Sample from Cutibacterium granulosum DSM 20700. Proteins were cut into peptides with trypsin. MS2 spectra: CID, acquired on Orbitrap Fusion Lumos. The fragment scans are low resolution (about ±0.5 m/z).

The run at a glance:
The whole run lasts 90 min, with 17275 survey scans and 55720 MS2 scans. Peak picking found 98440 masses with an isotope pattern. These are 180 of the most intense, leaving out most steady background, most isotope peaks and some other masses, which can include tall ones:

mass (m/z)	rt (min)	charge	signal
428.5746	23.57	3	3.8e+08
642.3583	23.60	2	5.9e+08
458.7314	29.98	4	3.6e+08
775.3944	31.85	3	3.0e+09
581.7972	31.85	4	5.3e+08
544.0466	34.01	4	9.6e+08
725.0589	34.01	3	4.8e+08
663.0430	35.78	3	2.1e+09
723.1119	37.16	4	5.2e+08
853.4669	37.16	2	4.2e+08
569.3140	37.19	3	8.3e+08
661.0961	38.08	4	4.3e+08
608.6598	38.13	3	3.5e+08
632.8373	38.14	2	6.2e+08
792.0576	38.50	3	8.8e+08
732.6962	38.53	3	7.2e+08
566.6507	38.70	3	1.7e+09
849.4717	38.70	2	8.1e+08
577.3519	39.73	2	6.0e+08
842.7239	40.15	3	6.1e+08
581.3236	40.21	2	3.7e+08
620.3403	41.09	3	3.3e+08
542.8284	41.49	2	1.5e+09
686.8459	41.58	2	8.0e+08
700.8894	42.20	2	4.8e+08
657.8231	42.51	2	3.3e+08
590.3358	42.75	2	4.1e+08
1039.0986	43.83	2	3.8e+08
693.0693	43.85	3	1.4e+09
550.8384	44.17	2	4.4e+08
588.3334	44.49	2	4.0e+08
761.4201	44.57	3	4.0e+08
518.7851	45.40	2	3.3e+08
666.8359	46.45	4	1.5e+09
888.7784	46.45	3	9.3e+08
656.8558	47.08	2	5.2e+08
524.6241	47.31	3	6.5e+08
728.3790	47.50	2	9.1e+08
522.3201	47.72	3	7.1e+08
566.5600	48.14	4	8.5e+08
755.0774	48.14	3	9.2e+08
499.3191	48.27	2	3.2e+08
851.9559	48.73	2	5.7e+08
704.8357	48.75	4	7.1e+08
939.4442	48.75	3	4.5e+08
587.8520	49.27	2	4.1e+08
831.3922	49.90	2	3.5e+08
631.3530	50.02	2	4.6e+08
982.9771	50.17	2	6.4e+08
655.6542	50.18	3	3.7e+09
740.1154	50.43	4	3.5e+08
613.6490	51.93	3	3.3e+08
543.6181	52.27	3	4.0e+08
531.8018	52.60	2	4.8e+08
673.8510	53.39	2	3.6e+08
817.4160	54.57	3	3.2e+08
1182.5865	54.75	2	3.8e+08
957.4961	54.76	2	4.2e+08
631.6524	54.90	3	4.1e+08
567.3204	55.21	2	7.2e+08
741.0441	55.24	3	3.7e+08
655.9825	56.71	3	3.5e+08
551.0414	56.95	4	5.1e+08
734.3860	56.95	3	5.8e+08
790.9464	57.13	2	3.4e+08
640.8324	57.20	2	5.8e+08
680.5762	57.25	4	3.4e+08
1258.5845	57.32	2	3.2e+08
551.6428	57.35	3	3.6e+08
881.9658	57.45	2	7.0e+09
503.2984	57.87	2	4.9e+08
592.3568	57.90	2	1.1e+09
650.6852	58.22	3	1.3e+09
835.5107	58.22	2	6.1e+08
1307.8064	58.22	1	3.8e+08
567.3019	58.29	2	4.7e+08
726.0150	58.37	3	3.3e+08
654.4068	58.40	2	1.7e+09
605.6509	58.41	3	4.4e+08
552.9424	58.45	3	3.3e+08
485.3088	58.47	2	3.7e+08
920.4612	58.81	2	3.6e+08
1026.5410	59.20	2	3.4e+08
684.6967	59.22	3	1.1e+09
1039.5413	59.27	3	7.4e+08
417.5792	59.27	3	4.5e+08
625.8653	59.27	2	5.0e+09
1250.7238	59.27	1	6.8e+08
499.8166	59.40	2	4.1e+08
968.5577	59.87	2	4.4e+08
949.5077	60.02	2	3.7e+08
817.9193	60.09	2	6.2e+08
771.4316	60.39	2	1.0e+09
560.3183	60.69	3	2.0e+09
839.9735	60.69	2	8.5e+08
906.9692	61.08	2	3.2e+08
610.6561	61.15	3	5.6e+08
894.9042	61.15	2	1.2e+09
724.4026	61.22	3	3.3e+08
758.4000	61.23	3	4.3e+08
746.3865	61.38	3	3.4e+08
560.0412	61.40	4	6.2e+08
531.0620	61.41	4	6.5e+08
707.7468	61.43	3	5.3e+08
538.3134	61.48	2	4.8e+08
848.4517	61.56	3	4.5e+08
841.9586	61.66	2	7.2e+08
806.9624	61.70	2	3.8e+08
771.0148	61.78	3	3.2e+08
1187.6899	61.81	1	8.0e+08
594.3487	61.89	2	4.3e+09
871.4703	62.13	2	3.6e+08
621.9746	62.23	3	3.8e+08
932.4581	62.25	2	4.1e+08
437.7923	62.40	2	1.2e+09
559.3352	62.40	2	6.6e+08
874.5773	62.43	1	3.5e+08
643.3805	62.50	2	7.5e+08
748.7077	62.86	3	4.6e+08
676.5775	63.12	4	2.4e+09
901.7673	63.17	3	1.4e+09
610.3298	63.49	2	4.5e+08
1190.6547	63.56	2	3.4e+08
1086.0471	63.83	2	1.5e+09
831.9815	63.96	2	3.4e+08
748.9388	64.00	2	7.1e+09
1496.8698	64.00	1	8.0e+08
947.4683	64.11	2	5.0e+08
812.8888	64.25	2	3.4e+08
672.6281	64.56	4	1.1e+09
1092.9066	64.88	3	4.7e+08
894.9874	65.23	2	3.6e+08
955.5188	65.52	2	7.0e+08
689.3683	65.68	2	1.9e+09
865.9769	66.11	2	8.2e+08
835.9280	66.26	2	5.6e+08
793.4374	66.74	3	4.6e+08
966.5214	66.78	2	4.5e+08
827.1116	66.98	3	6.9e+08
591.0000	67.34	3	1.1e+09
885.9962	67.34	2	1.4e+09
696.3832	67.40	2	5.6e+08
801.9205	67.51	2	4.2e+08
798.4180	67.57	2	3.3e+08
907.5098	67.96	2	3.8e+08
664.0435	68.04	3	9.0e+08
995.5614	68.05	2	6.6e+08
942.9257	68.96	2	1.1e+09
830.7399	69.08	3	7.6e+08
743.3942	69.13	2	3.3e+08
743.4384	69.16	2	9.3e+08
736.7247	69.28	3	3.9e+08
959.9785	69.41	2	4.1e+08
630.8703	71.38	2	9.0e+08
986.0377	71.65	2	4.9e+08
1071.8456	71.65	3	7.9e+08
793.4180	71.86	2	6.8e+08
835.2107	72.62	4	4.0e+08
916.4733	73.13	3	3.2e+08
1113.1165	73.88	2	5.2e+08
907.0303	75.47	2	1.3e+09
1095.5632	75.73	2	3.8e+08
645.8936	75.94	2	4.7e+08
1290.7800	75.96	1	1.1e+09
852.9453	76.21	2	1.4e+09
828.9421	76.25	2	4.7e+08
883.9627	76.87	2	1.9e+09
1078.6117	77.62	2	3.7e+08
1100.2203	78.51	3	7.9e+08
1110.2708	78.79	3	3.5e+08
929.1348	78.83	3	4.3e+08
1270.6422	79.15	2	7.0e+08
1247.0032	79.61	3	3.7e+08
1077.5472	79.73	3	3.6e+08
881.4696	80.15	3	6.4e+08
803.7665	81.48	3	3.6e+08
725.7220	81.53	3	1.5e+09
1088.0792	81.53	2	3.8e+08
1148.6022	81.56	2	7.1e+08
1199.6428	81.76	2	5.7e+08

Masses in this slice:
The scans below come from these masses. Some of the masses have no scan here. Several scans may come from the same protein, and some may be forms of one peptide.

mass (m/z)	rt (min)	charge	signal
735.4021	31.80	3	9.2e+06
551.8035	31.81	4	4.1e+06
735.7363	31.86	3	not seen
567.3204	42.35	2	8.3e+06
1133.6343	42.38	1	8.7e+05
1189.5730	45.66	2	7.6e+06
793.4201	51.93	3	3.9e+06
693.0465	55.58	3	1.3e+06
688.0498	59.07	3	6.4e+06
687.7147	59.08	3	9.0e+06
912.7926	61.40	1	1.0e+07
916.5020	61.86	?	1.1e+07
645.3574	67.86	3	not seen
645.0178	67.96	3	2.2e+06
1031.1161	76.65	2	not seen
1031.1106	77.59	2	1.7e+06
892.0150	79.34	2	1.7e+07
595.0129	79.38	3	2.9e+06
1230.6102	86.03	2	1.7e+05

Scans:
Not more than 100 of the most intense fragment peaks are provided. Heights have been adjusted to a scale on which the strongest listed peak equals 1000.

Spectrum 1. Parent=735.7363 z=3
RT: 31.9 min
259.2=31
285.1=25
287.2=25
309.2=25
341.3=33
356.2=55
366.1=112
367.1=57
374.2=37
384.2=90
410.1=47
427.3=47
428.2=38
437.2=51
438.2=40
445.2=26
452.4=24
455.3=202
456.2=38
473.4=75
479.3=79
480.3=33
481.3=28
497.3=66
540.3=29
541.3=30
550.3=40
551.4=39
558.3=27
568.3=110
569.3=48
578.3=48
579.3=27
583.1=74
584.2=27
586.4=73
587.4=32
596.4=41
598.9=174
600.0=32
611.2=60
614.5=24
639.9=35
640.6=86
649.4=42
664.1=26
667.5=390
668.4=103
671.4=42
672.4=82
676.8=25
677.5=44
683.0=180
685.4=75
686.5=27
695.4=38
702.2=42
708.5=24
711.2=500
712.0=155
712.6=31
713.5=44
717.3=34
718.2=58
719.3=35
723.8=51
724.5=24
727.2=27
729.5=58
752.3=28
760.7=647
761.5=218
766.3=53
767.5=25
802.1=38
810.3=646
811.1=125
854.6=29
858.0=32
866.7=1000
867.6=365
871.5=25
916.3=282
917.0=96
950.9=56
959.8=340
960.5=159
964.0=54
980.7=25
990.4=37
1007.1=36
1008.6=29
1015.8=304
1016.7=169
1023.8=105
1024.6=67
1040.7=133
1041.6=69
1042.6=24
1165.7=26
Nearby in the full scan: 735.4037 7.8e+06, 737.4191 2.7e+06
Potential peptides:
1. ASGASVLVVSHRPQVLNQADR picked at isotope +1 (leaning, 70%)
2. ASGASVLVVSHRPQVLN(+0.98)QADR (doubtful, 20%)
3. ASGASVLVVSHRPQVLNQ(+0.98)ADR (doubtful, 10%)
Deamidation and a 13C precursor both add about 1 Da.
Ions assigned for the leading candidate:
- 287.2: b4
- 374.2: b5
- 455.3: b6-18
- 456.2: b6-18 isotope
- 473.4: b6
- 568.3: b7-18
- 569.3: b7-18 isotope
- 598.9: y10(2+)
- 667.5: y11(2+)
- 683.0: y19(3+)
- 685.4: b8
- 686.5: b8 isotope
- 711.2: y12(2+)
- 760.7: y13(2+)
- 810.3: y14(2+)
- 866.7: y15(2+)
- 871.5: b10
- 916.3: y16(2+)
- 959.8: y17(2+)
- 1008.6: b11
- 1015.8: b20(2+)
- 1023.8: y19(2+)
- 1040.7: y9
- 1041.6: y9 isotope

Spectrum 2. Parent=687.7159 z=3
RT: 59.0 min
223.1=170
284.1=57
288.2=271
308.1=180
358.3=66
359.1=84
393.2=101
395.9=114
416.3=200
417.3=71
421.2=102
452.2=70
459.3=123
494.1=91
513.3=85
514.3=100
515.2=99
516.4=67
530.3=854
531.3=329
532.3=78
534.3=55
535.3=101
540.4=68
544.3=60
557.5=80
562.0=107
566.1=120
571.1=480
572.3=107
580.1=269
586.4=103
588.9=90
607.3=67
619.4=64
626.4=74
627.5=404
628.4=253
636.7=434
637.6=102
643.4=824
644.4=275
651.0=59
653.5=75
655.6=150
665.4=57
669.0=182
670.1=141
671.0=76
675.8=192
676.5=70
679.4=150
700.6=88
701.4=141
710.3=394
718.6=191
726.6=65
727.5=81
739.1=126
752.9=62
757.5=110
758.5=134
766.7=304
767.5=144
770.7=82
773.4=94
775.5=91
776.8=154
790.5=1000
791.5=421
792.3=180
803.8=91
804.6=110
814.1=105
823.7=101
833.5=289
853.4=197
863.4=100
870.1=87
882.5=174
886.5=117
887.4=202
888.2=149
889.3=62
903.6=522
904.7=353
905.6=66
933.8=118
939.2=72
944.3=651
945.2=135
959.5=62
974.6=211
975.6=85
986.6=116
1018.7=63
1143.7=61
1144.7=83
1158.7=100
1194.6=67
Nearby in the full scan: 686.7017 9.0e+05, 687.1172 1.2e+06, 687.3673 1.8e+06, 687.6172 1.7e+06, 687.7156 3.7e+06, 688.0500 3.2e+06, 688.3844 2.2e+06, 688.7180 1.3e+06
Potential peptides:
1. KMAGALNAAGTTAIFINQLR (confident, 99%)
Ions assigned:
- 288.2: y2
- 395.9: y6(2+)
- 416.3: y3
- 417.3: y3 isotope
- 452.2: y7(2+)
- 459.3: b5
- 494.1: b11(2+)
- 513.3: y4-17
- 530.3: y4
- 531.3: y4 isotope
- 572.3: b6
- 580.1: b13(2+) or y10-18(2+)
- 588.9: y10(2+)
- 626.4: y5-17
- 627.5: b14-18(2+)
- 636.7: b14(2+)
- 643.4: y5
- 644.4: y5 isotope
- 710.3: b15(2+)
- 757.5: b16-18(2+) or b8
- 766.7: b16(2+)
- 790.5: y6
- 791.5: y6 isotope
- 823.7: b17(2+)
- 886.5: y7-17
- 887.4: b18(2+)
- 903.6: y7
- 904.7: y7 isotope
- 944.3: b19(2+)
- 974.6: y8
- 975.6: y8 isotope
- 986.6: b11
- 1158.7: b13 or y10-18

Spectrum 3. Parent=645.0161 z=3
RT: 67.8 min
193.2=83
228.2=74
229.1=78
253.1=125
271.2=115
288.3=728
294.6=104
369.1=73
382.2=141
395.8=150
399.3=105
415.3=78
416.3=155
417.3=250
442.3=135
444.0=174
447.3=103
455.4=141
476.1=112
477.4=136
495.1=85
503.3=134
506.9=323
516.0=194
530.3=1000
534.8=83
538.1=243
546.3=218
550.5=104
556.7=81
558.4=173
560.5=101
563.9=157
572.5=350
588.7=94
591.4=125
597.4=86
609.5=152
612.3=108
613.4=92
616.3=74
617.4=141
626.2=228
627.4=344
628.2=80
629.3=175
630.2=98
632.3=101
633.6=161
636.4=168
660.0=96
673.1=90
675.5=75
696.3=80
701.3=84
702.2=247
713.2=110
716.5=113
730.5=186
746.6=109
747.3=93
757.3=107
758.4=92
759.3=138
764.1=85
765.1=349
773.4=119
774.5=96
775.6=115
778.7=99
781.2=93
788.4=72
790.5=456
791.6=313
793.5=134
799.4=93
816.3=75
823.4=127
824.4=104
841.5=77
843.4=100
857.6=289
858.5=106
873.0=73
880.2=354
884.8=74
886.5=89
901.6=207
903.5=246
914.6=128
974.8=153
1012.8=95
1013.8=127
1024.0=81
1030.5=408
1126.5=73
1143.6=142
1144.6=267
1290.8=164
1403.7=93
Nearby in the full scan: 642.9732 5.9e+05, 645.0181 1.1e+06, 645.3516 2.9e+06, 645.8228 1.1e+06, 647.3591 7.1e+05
Compared with scan 2, this peptide measures about 128.10 Da lighter. The peaks in common include that scan's y2, y3, y4, y6, y6(2+) and y7. Shifted by that mass, divided by the ion's charge: scan 2's b14(2+) to 572.5 (b13(2+) here), b17(2+) to 759.3 (b16(2+) here), b18(2+) to 823.4 (b17(2+) here), b19(2+) to 880.2 (b18(2+) here).
Potential peptides:
1. MAGALNAAGTTAIFINQLR (confident, 99%)
Ions assigned:
- 271.2: y2-17
- 288.3: y2
- 395.8: y6(2+)
- 399.3: y3-17
- 416.3: y3
- 506.9: b12-18(2+)
- 516.0: b12(2+)
- 530.3: y4
- 558.4: b6
- 572.5: b13(2+)
- 612.3: b7-17
- 617.4: y11(2+)
- 629.3: b7
- 757.3: b9
- 759.3: b16(2+)
- 773.4: y6-17
- 790.5: y6
- 823.4: b17(2+)
- 841.5: b10-17
- 880.2: b18(2+)
- 901.6: y18(2+)
- 903.5: y7
- 1030.5: b12
- 1143.6: b13
- 1403.7: b15

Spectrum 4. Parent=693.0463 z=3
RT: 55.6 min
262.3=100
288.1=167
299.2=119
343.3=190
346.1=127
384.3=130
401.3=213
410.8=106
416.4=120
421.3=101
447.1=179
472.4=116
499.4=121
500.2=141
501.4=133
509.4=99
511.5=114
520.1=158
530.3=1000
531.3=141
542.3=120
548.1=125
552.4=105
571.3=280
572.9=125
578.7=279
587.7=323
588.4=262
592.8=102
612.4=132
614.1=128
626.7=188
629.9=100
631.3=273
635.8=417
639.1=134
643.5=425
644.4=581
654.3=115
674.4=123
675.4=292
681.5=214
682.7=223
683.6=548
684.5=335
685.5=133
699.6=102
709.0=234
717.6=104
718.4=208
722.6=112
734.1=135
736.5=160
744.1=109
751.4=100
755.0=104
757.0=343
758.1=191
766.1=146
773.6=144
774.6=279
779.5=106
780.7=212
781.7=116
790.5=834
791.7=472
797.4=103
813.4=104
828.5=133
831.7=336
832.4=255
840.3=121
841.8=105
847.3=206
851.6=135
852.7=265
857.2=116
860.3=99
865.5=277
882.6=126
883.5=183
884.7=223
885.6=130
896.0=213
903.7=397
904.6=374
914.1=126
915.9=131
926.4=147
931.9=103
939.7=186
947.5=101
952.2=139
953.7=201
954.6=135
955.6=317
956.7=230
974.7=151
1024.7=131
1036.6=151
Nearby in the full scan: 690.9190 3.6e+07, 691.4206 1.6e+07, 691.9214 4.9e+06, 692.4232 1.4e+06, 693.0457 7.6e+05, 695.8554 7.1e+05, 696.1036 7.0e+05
Compared with scan 2, this peptide measures about 15.99 Da heavier. Recurring here: that scan's y2, y3, y4, y5, y6, y7 and y8. Moved by the same mass, divided by the ion's charge: that scan's b6 to 588.4, b14(2+) to 644.4, b16(2+) to 774.6, b17(2+) to 831.7, b19(2+) to 952.2.
Potential peptides:
1. KM(+15.99)AGALNAAGTTAIFINQLR (confident, 99%)
Ions assigned:
- 288.1: y2
- 416.4: y3
- 530.3: y4
- 531.3: y4 isotope
- 552.4: b12(2+)
- 587.7: b13(2+)
- 588.4: b6
- 643.5: y5
- 644.4: b14(2+)
- 773.6: b8 or y6-17
- 774.6: b16(2+)
- 790.5: y6
- 791.7: y6 isotope
- 831.7: b17(2+)
- 903.7: y7
- 952.2: b19(2+)
- 974.7: y8

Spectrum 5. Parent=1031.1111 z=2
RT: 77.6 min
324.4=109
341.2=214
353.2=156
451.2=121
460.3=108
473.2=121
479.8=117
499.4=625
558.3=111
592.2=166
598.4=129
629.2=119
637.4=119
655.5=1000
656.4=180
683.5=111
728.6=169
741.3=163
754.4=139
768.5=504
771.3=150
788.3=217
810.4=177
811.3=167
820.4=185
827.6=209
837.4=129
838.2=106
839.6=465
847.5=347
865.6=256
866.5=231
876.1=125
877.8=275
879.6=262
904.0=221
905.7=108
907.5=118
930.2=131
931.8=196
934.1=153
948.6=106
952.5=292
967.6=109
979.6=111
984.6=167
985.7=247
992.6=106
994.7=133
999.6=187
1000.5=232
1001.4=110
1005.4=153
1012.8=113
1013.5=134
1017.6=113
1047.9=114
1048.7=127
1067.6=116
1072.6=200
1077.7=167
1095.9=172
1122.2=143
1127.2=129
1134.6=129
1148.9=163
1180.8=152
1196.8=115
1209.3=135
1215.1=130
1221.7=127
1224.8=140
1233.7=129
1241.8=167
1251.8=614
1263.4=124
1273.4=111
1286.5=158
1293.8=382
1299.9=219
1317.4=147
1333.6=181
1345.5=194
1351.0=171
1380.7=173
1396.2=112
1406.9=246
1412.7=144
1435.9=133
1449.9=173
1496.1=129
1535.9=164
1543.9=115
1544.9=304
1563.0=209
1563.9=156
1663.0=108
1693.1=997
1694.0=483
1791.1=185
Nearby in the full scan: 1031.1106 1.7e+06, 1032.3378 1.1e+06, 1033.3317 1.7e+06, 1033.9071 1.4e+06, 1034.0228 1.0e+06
Potential peptides:
1. IAAIPTGSVALDIALGVGGLPR (confident, 99%)
Ions assigned:
- 341.2: a4
- 499.4: y5
- 598.4: y6
- 655.5: y7
- 656.4: y7 isotope
- 683.5: a8
- 768.5: y8
- 810.4: b9
- 839.6: y9
- 952.5: y10
- 994.7: b11
- 1067.6: y11
- 1180.8: y12
- 1251.8: y13
- 1293.8: b14
- 1351.0: y14
- 1406.9: b15
- 1544.9: b17-18
- 1563.0: b17
- 1563.9: b17 isotope
- 1693.1: y18
- 1694.0: y18 isotope

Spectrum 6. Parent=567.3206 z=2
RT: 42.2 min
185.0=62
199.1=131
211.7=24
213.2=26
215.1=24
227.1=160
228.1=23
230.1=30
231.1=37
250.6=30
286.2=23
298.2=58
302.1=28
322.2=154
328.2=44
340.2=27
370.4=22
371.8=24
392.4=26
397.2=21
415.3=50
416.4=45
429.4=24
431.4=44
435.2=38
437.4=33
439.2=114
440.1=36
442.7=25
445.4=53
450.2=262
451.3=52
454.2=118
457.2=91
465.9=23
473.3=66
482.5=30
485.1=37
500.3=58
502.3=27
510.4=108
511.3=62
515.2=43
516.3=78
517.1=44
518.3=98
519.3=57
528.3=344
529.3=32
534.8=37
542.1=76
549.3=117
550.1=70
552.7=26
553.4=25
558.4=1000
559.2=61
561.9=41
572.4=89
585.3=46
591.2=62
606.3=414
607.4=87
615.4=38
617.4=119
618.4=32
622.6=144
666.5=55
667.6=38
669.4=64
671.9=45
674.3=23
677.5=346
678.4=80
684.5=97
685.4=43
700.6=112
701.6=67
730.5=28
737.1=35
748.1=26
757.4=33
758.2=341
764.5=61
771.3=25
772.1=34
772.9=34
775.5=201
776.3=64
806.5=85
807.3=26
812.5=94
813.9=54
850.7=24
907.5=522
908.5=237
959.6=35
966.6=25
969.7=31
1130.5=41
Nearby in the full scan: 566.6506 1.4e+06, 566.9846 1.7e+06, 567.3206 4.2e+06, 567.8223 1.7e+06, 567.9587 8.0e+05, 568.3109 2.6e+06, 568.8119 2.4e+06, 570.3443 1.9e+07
Potential peptides:
1. LLTEAGVQFR (confident, 99%)
Ions assigned:
- 199.1: a2
- 227.1: b2
- 322.2: y2
- 328.2: b3
- 429.4: a4
- 439.2: b4-18
- 440.1: b4-18 isotope
- 450.2: y3
- 451.3: y3 isotope
- 454.2: y8(2+)
- 457.2: b4
- 510.4: b5-18
- 528.3: b5
- 529.3: b5 isotope
- 549.3: y4
- 558.4: precursor-18(2+)
- 585.3: b6
- 606.3: y5
- 607.4: y5 isotope
- 666.5: b7-18
- 677.5: y6
- 678.4: y6 isotope
- 684.5: b7
- 685.4: b7 isotope
- 806.5: y7
- 807.3: y7 isotope
- 812.5: b8
- 907.5: y8
- 908.5: y8 isotope
- 959.6: b9

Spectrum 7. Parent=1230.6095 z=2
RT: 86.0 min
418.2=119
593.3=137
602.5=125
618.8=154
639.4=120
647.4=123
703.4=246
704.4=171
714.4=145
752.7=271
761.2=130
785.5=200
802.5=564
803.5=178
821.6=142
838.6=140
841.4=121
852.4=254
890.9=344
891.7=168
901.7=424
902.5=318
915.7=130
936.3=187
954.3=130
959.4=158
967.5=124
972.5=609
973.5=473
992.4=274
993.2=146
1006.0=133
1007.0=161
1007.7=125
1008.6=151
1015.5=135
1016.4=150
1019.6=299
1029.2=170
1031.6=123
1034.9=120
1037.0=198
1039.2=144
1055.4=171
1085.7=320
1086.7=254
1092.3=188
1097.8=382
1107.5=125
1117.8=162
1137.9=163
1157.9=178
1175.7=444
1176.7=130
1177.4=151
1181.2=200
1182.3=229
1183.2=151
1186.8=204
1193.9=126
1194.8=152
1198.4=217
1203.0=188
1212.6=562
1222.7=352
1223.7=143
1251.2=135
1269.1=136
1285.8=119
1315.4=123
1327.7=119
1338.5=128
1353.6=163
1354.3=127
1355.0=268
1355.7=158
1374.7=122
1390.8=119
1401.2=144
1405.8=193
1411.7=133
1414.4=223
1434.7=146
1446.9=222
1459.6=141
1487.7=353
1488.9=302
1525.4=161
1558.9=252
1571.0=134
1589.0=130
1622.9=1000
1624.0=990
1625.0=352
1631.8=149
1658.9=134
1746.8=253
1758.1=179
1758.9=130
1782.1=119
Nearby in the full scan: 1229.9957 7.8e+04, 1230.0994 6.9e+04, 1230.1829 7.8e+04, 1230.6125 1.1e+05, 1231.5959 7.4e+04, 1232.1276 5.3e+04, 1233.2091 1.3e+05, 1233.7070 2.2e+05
Potential peptides: unidentified

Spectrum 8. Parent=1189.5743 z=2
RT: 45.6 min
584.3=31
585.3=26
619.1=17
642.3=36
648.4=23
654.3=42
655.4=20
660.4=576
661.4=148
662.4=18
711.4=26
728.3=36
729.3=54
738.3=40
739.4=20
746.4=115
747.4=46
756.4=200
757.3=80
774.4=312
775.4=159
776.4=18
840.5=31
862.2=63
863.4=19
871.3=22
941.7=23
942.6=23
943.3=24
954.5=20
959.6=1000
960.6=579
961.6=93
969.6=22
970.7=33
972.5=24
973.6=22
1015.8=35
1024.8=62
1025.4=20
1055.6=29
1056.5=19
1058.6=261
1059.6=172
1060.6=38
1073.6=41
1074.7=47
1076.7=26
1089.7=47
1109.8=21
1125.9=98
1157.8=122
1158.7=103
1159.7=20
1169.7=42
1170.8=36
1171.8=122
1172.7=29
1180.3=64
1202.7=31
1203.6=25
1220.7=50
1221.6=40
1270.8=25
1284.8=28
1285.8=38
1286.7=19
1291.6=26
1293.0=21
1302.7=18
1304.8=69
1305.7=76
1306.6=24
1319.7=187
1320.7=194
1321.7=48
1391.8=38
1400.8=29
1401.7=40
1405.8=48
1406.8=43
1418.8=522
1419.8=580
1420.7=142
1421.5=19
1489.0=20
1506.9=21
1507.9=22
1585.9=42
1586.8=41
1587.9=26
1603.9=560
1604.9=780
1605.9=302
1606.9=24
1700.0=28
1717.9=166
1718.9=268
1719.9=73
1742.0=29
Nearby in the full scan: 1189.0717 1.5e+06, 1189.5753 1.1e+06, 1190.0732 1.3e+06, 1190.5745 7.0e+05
Potential peptides:
1. AEEYGSHPTTFVVPSDGTVEVR picked at isotope +1 (fairly confident, 90%)
Ions assigned:
- 660.4: y6
- 661.4: y6 isotope
- 746.4: a7
- 756.4: b7-18
- 757.3: b7-18 isotope
- 774.4: b7
- 954.5: b9-18
- 959.6: y9
- 960.6: y9 isotope
- 972.5: b9
- 1055.6: b10-18
- 1058.6: y10
- 1059.6: y10 isotope
- 1073.6: b10
- 1157.8: y11
- 1158.7: y11 isotope
- 1202.7: b11-18
- 1203.6: b11-18 isotope
- 1220.7: b11
- 1221.6: b11 isotope
- 1304.8: y12
- 1319.7: b12
- 1320.7: b12 isotope
- 1400.8: b13-18
- 1405.8: y13
- 1406.8: y13 isotope
- 1418.8: b13
- 1419.8: b13 isotope
- 1506.9: y14
- 1507.9: y14 isotope
- 1585.9: y15-18
- 1603.9: y15
- 1717.9: b16

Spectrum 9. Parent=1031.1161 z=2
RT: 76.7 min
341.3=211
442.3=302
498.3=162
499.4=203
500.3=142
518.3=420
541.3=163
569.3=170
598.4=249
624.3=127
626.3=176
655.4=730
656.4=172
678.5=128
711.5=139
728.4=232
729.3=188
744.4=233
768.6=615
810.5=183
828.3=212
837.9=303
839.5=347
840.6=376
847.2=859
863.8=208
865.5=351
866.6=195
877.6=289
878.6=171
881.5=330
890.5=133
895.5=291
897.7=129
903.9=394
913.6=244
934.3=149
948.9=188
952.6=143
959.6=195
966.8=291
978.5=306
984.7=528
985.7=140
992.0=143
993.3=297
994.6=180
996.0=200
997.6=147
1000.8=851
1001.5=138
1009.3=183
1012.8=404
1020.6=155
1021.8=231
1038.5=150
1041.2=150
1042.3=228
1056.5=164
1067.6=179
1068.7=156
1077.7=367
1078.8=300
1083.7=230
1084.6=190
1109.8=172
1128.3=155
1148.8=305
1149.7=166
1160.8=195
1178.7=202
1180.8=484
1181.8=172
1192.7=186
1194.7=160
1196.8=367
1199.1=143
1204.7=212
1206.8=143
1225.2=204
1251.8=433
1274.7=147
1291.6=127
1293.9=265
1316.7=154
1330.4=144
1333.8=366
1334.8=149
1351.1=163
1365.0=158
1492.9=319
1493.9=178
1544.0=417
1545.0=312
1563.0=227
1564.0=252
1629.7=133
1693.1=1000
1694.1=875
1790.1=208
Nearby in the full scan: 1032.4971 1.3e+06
Same precursor as scan 5. Recurring here: that scan's y7, y8, y9, y10, y11, y12, y13 and y18.
Potential peptides:
1. IAAIPTGSVALDIALGVGGLPR (fairly confident, 90%)
Ions assigned:
- 341.3: a4
- 442.3: y4
- 499.4: y5
- 598.4: y6
- 624.3: b7
- 655.4: y7
- 656.4: y7 isotope
- 711.5: b8
- 768.6: y8
- 810.5: b9
- 839.5: y9
- 847.2: y18(2+)
- 881.5: b10
- 903.9: y19(2+)
- 952.6: y10
- 994.6: b11
- 1067.6: y11
- 1109.8: b12
- 1180.8: y12
- 1181.8: y12 isotope
- 1204.7: b13-18
- 1251.8: y13
- 1293.9: b14
- 1563.0: b17
- 1564.0: b17 isotope
- 1693.1: y18
- 1694.1: y18 isotope
- 1790.1: b20

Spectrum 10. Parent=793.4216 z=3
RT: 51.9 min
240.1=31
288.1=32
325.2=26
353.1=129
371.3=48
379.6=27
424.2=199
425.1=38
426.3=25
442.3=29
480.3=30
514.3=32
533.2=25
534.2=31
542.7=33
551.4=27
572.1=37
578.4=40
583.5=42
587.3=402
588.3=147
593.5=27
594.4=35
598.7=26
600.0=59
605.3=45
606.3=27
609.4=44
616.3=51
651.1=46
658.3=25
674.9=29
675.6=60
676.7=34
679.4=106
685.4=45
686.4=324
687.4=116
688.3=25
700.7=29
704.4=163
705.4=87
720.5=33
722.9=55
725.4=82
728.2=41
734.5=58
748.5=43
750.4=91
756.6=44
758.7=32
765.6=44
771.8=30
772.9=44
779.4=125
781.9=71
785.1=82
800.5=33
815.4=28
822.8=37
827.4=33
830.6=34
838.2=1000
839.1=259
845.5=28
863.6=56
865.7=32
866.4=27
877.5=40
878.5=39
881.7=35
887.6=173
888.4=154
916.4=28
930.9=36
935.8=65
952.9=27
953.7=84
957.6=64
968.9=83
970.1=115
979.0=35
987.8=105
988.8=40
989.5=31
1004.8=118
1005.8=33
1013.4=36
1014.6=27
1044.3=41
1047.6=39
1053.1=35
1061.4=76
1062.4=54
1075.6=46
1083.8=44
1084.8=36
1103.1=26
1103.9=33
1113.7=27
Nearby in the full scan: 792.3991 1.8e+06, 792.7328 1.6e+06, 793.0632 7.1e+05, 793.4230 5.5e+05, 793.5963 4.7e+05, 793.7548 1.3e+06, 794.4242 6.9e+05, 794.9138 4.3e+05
Potential peptides:
1. EQIAYVPQTPGLIHGTVADNVR (fairly confident, 90%)
Ions assigned:
- 353.1: b3-18
- 424.2: b4-18
- 425.1: b4-18 isotope
- 442.3: b4
- 587.3: b5-18
- 588.3: b5-18 isotope
- 605.3: b5
- 686.4: b6-18
- 704.4: b6
- 705.4: b6 isotope
- 725.4: y14(2+)
- 750.4: y21(3+)
- 838.2: y16(2+)
- 887.6: y17(2+)
- 968.9: y18(2+)
- 1004.8: y19(2+)

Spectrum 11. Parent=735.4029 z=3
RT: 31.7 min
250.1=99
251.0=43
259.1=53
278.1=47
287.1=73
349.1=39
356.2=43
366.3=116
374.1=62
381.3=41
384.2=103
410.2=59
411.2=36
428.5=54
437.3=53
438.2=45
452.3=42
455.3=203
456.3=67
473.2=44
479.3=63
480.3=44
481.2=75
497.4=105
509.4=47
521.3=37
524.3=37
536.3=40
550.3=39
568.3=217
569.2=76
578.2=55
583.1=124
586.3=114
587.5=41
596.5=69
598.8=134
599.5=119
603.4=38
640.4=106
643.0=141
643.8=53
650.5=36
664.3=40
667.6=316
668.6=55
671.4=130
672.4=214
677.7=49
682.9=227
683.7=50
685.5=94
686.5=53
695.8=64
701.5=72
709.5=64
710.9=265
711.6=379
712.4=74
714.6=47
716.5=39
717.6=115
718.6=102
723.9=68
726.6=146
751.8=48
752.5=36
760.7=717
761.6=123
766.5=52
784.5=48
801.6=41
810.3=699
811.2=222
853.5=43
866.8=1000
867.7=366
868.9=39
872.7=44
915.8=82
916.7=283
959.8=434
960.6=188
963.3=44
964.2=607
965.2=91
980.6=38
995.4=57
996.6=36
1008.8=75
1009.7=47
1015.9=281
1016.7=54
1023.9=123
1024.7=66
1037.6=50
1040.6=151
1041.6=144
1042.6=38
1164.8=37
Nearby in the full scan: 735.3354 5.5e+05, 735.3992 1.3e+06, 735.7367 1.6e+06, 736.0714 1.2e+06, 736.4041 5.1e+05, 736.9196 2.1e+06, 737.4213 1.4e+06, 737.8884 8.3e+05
Potential peptides:
1. ASGASVLVVSHRPQVLNQADR (confident, 99%)
Ions assigned:
- 287.1: b4
- 356.2: b5-18
- 374.1: b5
- 455.3: b6-18
- 456.3: b6-18 isotope
- 473.2: b6
- 568.3: b7-18
- 569.2: b7-18 isotope
- 583.1: b12(2+)
- 586.3: b7
- 598.8: y10(2+)
- 603.4: y5
- 640.4: y17(3+)
- 667.6: y11(2+)
- 682.9: y19(3+)
- 685.5: b8
- 686.5: b8 isotope
- 710.9: y12(2+)
- 716.5: y6
- 760.7: y13(2+)
- 784.5: b9
- 810.3: y14(2+)
- 866.8: y15(2+)
- 915.8: y16(2+)
- 959.8: y17(2+)
- 1015.9: b20(2+)
- 1023.9: y19(2+)
- 1040.6: y9
- 1164.8: b12

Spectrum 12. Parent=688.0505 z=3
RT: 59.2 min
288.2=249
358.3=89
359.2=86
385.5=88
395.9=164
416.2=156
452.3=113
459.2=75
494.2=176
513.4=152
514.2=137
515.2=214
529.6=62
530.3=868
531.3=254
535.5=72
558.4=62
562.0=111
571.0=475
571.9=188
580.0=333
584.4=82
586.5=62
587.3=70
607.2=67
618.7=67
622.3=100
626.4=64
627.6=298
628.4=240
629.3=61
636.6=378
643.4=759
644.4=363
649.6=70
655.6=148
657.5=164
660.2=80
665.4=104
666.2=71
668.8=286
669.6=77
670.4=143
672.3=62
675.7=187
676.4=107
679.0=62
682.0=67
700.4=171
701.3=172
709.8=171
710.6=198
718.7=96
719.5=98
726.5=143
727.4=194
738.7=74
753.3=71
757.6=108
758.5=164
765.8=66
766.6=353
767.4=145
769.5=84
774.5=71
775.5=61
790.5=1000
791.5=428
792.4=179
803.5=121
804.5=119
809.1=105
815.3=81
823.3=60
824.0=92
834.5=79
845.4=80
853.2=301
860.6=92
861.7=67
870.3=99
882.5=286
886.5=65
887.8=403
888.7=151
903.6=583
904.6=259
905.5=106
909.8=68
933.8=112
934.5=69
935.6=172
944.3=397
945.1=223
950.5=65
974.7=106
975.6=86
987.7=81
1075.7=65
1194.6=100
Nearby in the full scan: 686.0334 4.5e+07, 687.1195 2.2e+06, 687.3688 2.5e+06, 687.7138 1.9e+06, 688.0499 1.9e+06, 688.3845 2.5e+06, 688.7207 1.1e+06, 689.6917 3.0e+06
Potential peptides:
1. KMAGALNAAGTTAIFINQLR picked at isotope +1 (fairly confident, 85%)
2. KMAGALN(+0.98)AAGTTAIFINQLR (doubtful, 10%)
Deamidation and a 13C precursor both add about 1 Da.
Ions assigned for the leading candidate:
- 288.2: y2
- 395.9: y6(2+)
- 416.2: y3
- 452.3: y7(2+)
- 459.2: b5
- 530.3: y4
- 531.3: y4 isotope
- 571.0: b13-18(2+)
- 580.0: b13(2+)
- 626.4: y5-17
- 636.6: b14(2+)
- 643.4: y5
- 644.4: y5 isotope
- 709.8: b15(2+)
- 757.6: b16-18(2+) or b8
- 766.6: b16(2+)
- 790.5: y6
- 791.5: y6 isotope
- 887.8: b18(2+)
- 903.6: y7
- 904.6: y7 isotope
- 944.3: b19(2+)
- 974.7: y8
- 1075.7: y9

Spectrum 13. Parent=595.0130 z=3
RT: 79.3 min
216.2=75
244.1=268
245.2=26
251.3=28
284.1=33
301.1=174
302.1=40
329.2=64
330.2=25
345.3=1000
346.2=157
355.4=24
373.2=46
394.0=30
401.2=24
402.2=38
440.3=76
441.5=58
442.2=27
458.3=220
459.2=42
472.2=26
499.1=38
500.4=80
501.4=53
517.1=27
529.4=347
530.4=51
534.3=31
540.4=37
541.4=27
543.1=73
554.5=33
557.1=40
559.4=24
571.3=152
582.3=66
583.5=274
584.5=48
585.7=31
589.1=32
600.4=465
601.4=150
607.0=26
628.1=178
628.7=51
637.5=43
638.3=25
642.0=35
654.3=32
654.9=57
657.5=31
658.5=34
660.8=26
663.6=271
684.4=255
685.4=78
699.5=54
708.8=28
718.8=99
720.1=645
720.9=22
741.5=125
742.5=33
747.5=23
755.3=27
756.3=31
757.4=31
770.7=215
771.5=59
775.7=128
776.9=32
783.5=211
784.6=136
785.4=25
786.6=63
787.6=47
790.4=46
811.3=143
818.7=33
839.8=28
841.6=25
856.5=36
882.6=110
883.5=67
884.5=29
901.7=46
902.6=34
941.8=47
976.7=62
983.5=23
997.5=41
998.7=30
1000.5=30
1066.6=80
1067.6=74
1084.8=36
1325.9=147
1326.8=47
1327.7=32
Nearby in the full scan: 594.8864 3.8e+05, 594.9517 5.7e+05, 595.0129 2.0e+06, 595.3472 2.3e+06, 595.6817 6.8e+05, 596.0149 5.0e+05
Potential peptides:
1. SGALELIVVDSVAALTPK (confident, 99%)
Ions assigned:
- 216.2: b3
- 244.1: y2
- 329.2: b4
- 345.3: y3
- 458.3: y4 or b5
- 529.4: y5
- 530.4: y5 isotope
- 571.3: b6
- 583.5: b12-18(2+) or y6-17
- 600.4: y6
- 601.4: y6 isotope
- 607.0: y12(2+)
- 628.1: b13(2+)
- 663.6: y13(2+) or b14(2+)
- 684.4: b7
- 685.4: b7 isotope
- 699.5: y7
- 720.1: b15(2+)
- 770.7: b16(2+)
- 775.7: y15-18(2+)
- 783.5: b8
- 786.6: y8
- 811.3: y16-18(2+)
- 882.6: b9
- 997.5: b10
- 998.7: b10 isotope
- 1066.6: b11-18
- 1325.9: y13 or b14

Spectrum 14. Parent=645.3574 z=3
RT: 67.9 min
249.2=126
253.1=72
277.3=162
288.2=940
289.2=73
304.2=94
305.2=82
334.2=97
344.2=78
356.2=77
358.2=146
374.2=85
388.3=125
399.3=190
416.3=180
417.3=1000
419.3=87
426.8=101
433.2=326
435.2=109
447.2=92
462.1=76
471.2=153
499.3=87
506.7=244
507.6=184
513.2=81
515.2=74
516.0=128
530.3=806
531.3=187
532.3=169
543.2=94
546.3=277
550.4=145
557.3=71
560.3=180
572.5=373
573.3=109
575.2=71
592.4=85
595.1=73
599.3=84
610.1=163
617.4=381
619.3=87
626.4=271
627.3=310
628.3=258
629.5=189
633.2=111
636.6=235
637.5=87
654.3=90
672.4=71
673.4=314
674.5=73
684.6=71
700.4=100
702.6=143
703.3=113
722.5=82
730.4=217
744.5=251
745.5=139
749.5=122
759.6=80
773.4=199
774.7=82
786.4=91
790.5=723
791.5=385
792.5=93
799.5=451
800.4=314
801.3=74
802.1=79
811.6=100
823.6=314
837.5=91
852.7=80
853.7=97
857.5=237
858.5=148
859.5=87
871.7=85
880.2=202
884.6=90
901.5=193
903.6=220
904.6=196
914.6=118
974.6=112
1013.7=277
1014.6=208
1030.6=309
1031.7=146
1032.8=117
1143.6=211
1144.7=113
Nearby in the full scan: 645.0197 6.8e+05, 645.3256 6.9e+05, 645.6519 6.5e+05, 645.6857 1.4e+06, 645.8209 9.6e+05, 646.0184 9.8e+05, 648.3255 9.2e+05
Potential peptides:
1. MAGALNAAGTTAIFINQLR picked at isotope +1 (fairly confident, 90%)
Ions assigned:
- 288.2: y2
- 399.3: y3-17
- 416.3: y3
- 516.0: b12(2+)
- 530.3: y4
- 531.3: y4 isotope
- 572.5: b13(2+)
- 617.4: y11(2+)
- 626.4: y5-17
- 672.4: a8
- 700.4: b8
- 702.6: b15(2+)
- 759.6: b16(2+)
- 773.4: y6-17
- 790.5: y6
- 791.5: y6 isotope
- 802.1: y15(2+)
- 823.6: b17(2+)
- 837.5: y16(2+)
- 880.2: b18(2+)
- 901.5: y18(2+)
- 903.6: y7
- 974.6: y8
- 1030.6: b12
- 1031.7: b12 isotope
- 1143.6: b13
- 1144.7: b13 isotope

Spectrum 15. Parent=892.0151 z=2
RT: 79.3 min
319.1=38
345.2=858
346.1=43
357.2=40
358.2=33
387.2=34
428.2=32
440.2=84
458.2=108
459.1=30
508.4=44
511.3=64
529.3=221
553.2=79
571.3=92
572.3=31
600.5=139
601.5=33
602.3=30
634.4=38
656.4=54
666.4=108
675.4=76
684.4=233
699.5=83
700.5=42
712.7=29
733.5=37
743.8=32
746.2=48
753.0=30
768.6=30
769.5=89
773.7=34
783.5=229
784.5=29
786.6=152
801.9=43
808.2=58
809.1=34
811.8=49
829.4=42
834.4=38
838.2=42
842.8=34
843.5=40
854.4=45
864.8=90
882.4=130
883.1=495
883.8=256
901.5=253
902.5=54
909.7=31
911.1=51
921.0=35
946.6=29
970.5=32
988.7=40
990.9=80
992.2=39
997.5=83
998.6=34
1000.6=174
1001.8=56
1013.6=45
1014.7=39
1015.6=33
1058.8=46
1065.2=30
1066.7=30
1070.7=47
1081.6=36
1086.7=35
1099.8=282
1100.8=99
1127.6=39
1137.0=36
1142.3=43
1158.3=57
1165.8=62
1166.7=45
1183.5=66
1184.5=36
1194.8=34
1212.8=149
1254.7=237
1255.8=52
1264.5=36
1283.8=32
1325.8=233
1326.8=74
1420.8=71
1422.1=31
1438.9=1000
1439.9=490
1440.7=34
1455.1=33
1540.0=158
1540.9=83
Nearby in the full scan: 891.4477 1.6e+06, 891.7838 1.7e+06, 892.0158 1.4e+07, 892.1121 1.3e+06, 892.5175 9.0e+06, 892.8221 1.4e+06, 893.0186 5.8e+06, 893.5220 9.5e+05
The same neutral mass as scan 13, at another charge and at about the same time. Recurring here: that scan's b8, b9, b10, y3, y5, y6, y7 and y8.
Potential peptides:
1. SGALELIVVDSVAALTPK (confident, 99%)
Ions assigned:
- 345.2: y3
- 440.2: b5-18
- 458.2: b5
- 459.1: b5 isotope
- 529.3: y5
- 571.3: b6
- 572.3: b6 isotope
- 600.5: y6
- 601.5: y6 isotope
- 656.4: a7
- 666.4: b7-18
- 684.4: b7
- 699.5: y7
- 700.5: y7 isotope
- 769.5: y8-17
- 783.5: b8
- 786.6: y8
- 882.4: b9
- 883.1: precursor-18(2+)
- 901.5: y9
- 902.5: y9 isotope
- 997.5: b10
- 998.6: b10 isotope
- 1000.6: y10
- 1001.8: y10 isotope
- 1066.7: b11-18
- 1081.6: y11-18
- 1099.8: y11
- 1100.8: y11 isotope
- 1194.8: y12-18
- 1212.8: y12
- 1254.7: b13
- 1255.8: b13 isotope
- 1325.8: y13
- 1326.8: y13 isotope
- 1420.8: b15-18
- 1438.9: b15
- 1439.9: b15 isotope
- 1540.0: b16
- 1540.9: b16 isotope

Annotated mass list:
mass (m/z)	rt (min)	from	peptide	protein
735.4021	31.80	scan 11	ASGASVLVVSHRPQVLNQADR	Thiol reductant ABC exporter, CydD subunit (U1FC57)
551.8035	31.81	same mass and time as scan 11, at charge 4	ASGASVLVVSHRPQVLNQADR	Thiol reductant ABC exporter, CydD subunit (U1FC57)
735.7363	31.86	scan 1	ASGASVLVVSHRPQVLNQADR picked at isotope +1 (uncertain)	Thiol reductant ABC exporter, CydD subunit (U1FC57)
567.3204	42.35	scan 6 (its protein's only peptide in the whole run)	LLTEAGVQFR	Helix-turn-helix domain-containing protein (A0A9X5LUI3) (rests on one peptide)
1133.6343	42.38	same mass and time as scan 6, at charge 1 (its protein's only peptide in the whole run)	LLTEAGVQFR	Helix-turn-helix domain-containing protein (A0A9X5LUI3) (rests on one peptide)
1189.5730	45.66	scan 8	AEEYGSHPTTFVVPSDGTVEVR picked at isotope +1	Isocitrate dehydrogenase [NADP] (U1EUH2)
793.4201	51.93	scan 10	EQIAYVPQTPGLIHGTVADNVR	Thiol reductant ABC exporter, CydD subunit (U1FC57)
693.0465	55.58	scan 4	KM(+15.99)AGALNAAGTTAIFINQLR	recA
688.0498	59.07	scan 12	KMAGALNAAGTTAIFINQLR picked at isotope +1	recA
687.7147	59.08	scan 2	KMAGALNAAGTTAIFINQLR	recA
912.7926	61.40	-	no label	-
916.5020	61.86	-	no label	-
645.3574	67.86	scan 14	MAGALNAAGTTAIFINQLR picked at isotope +1	recA
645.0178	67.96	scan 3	MAGALNAAGTTAIFINQLR	recA
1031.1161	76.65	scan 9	IAAIPTGSVALDIALGVGGLPR	recA
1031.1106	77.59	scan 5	IAAIPTGSVALDIALGVGGLPR	recA
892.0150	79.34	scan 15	SGALELIVVDSVAALTPK	recA
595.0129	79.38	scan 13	SGALELIVVDSVAALTPK	recA
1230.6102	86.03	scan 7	no label	-

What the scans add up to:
- Scans 1, 10 and 11: 2 peptides of Thiol reductant ABC exporter, CydD subunit (H641_03897, U1FC57). These scans cover residues 412-433 and 517-537 of its 546 residues.
- Scans 2, 3, 4, 5, 9, 12, 13, 14 and 15: 4 peptides of Protein RecA (recA, U1F303). These scans cover residues 38-59, 136-153 and 178-197 of its 353 residues.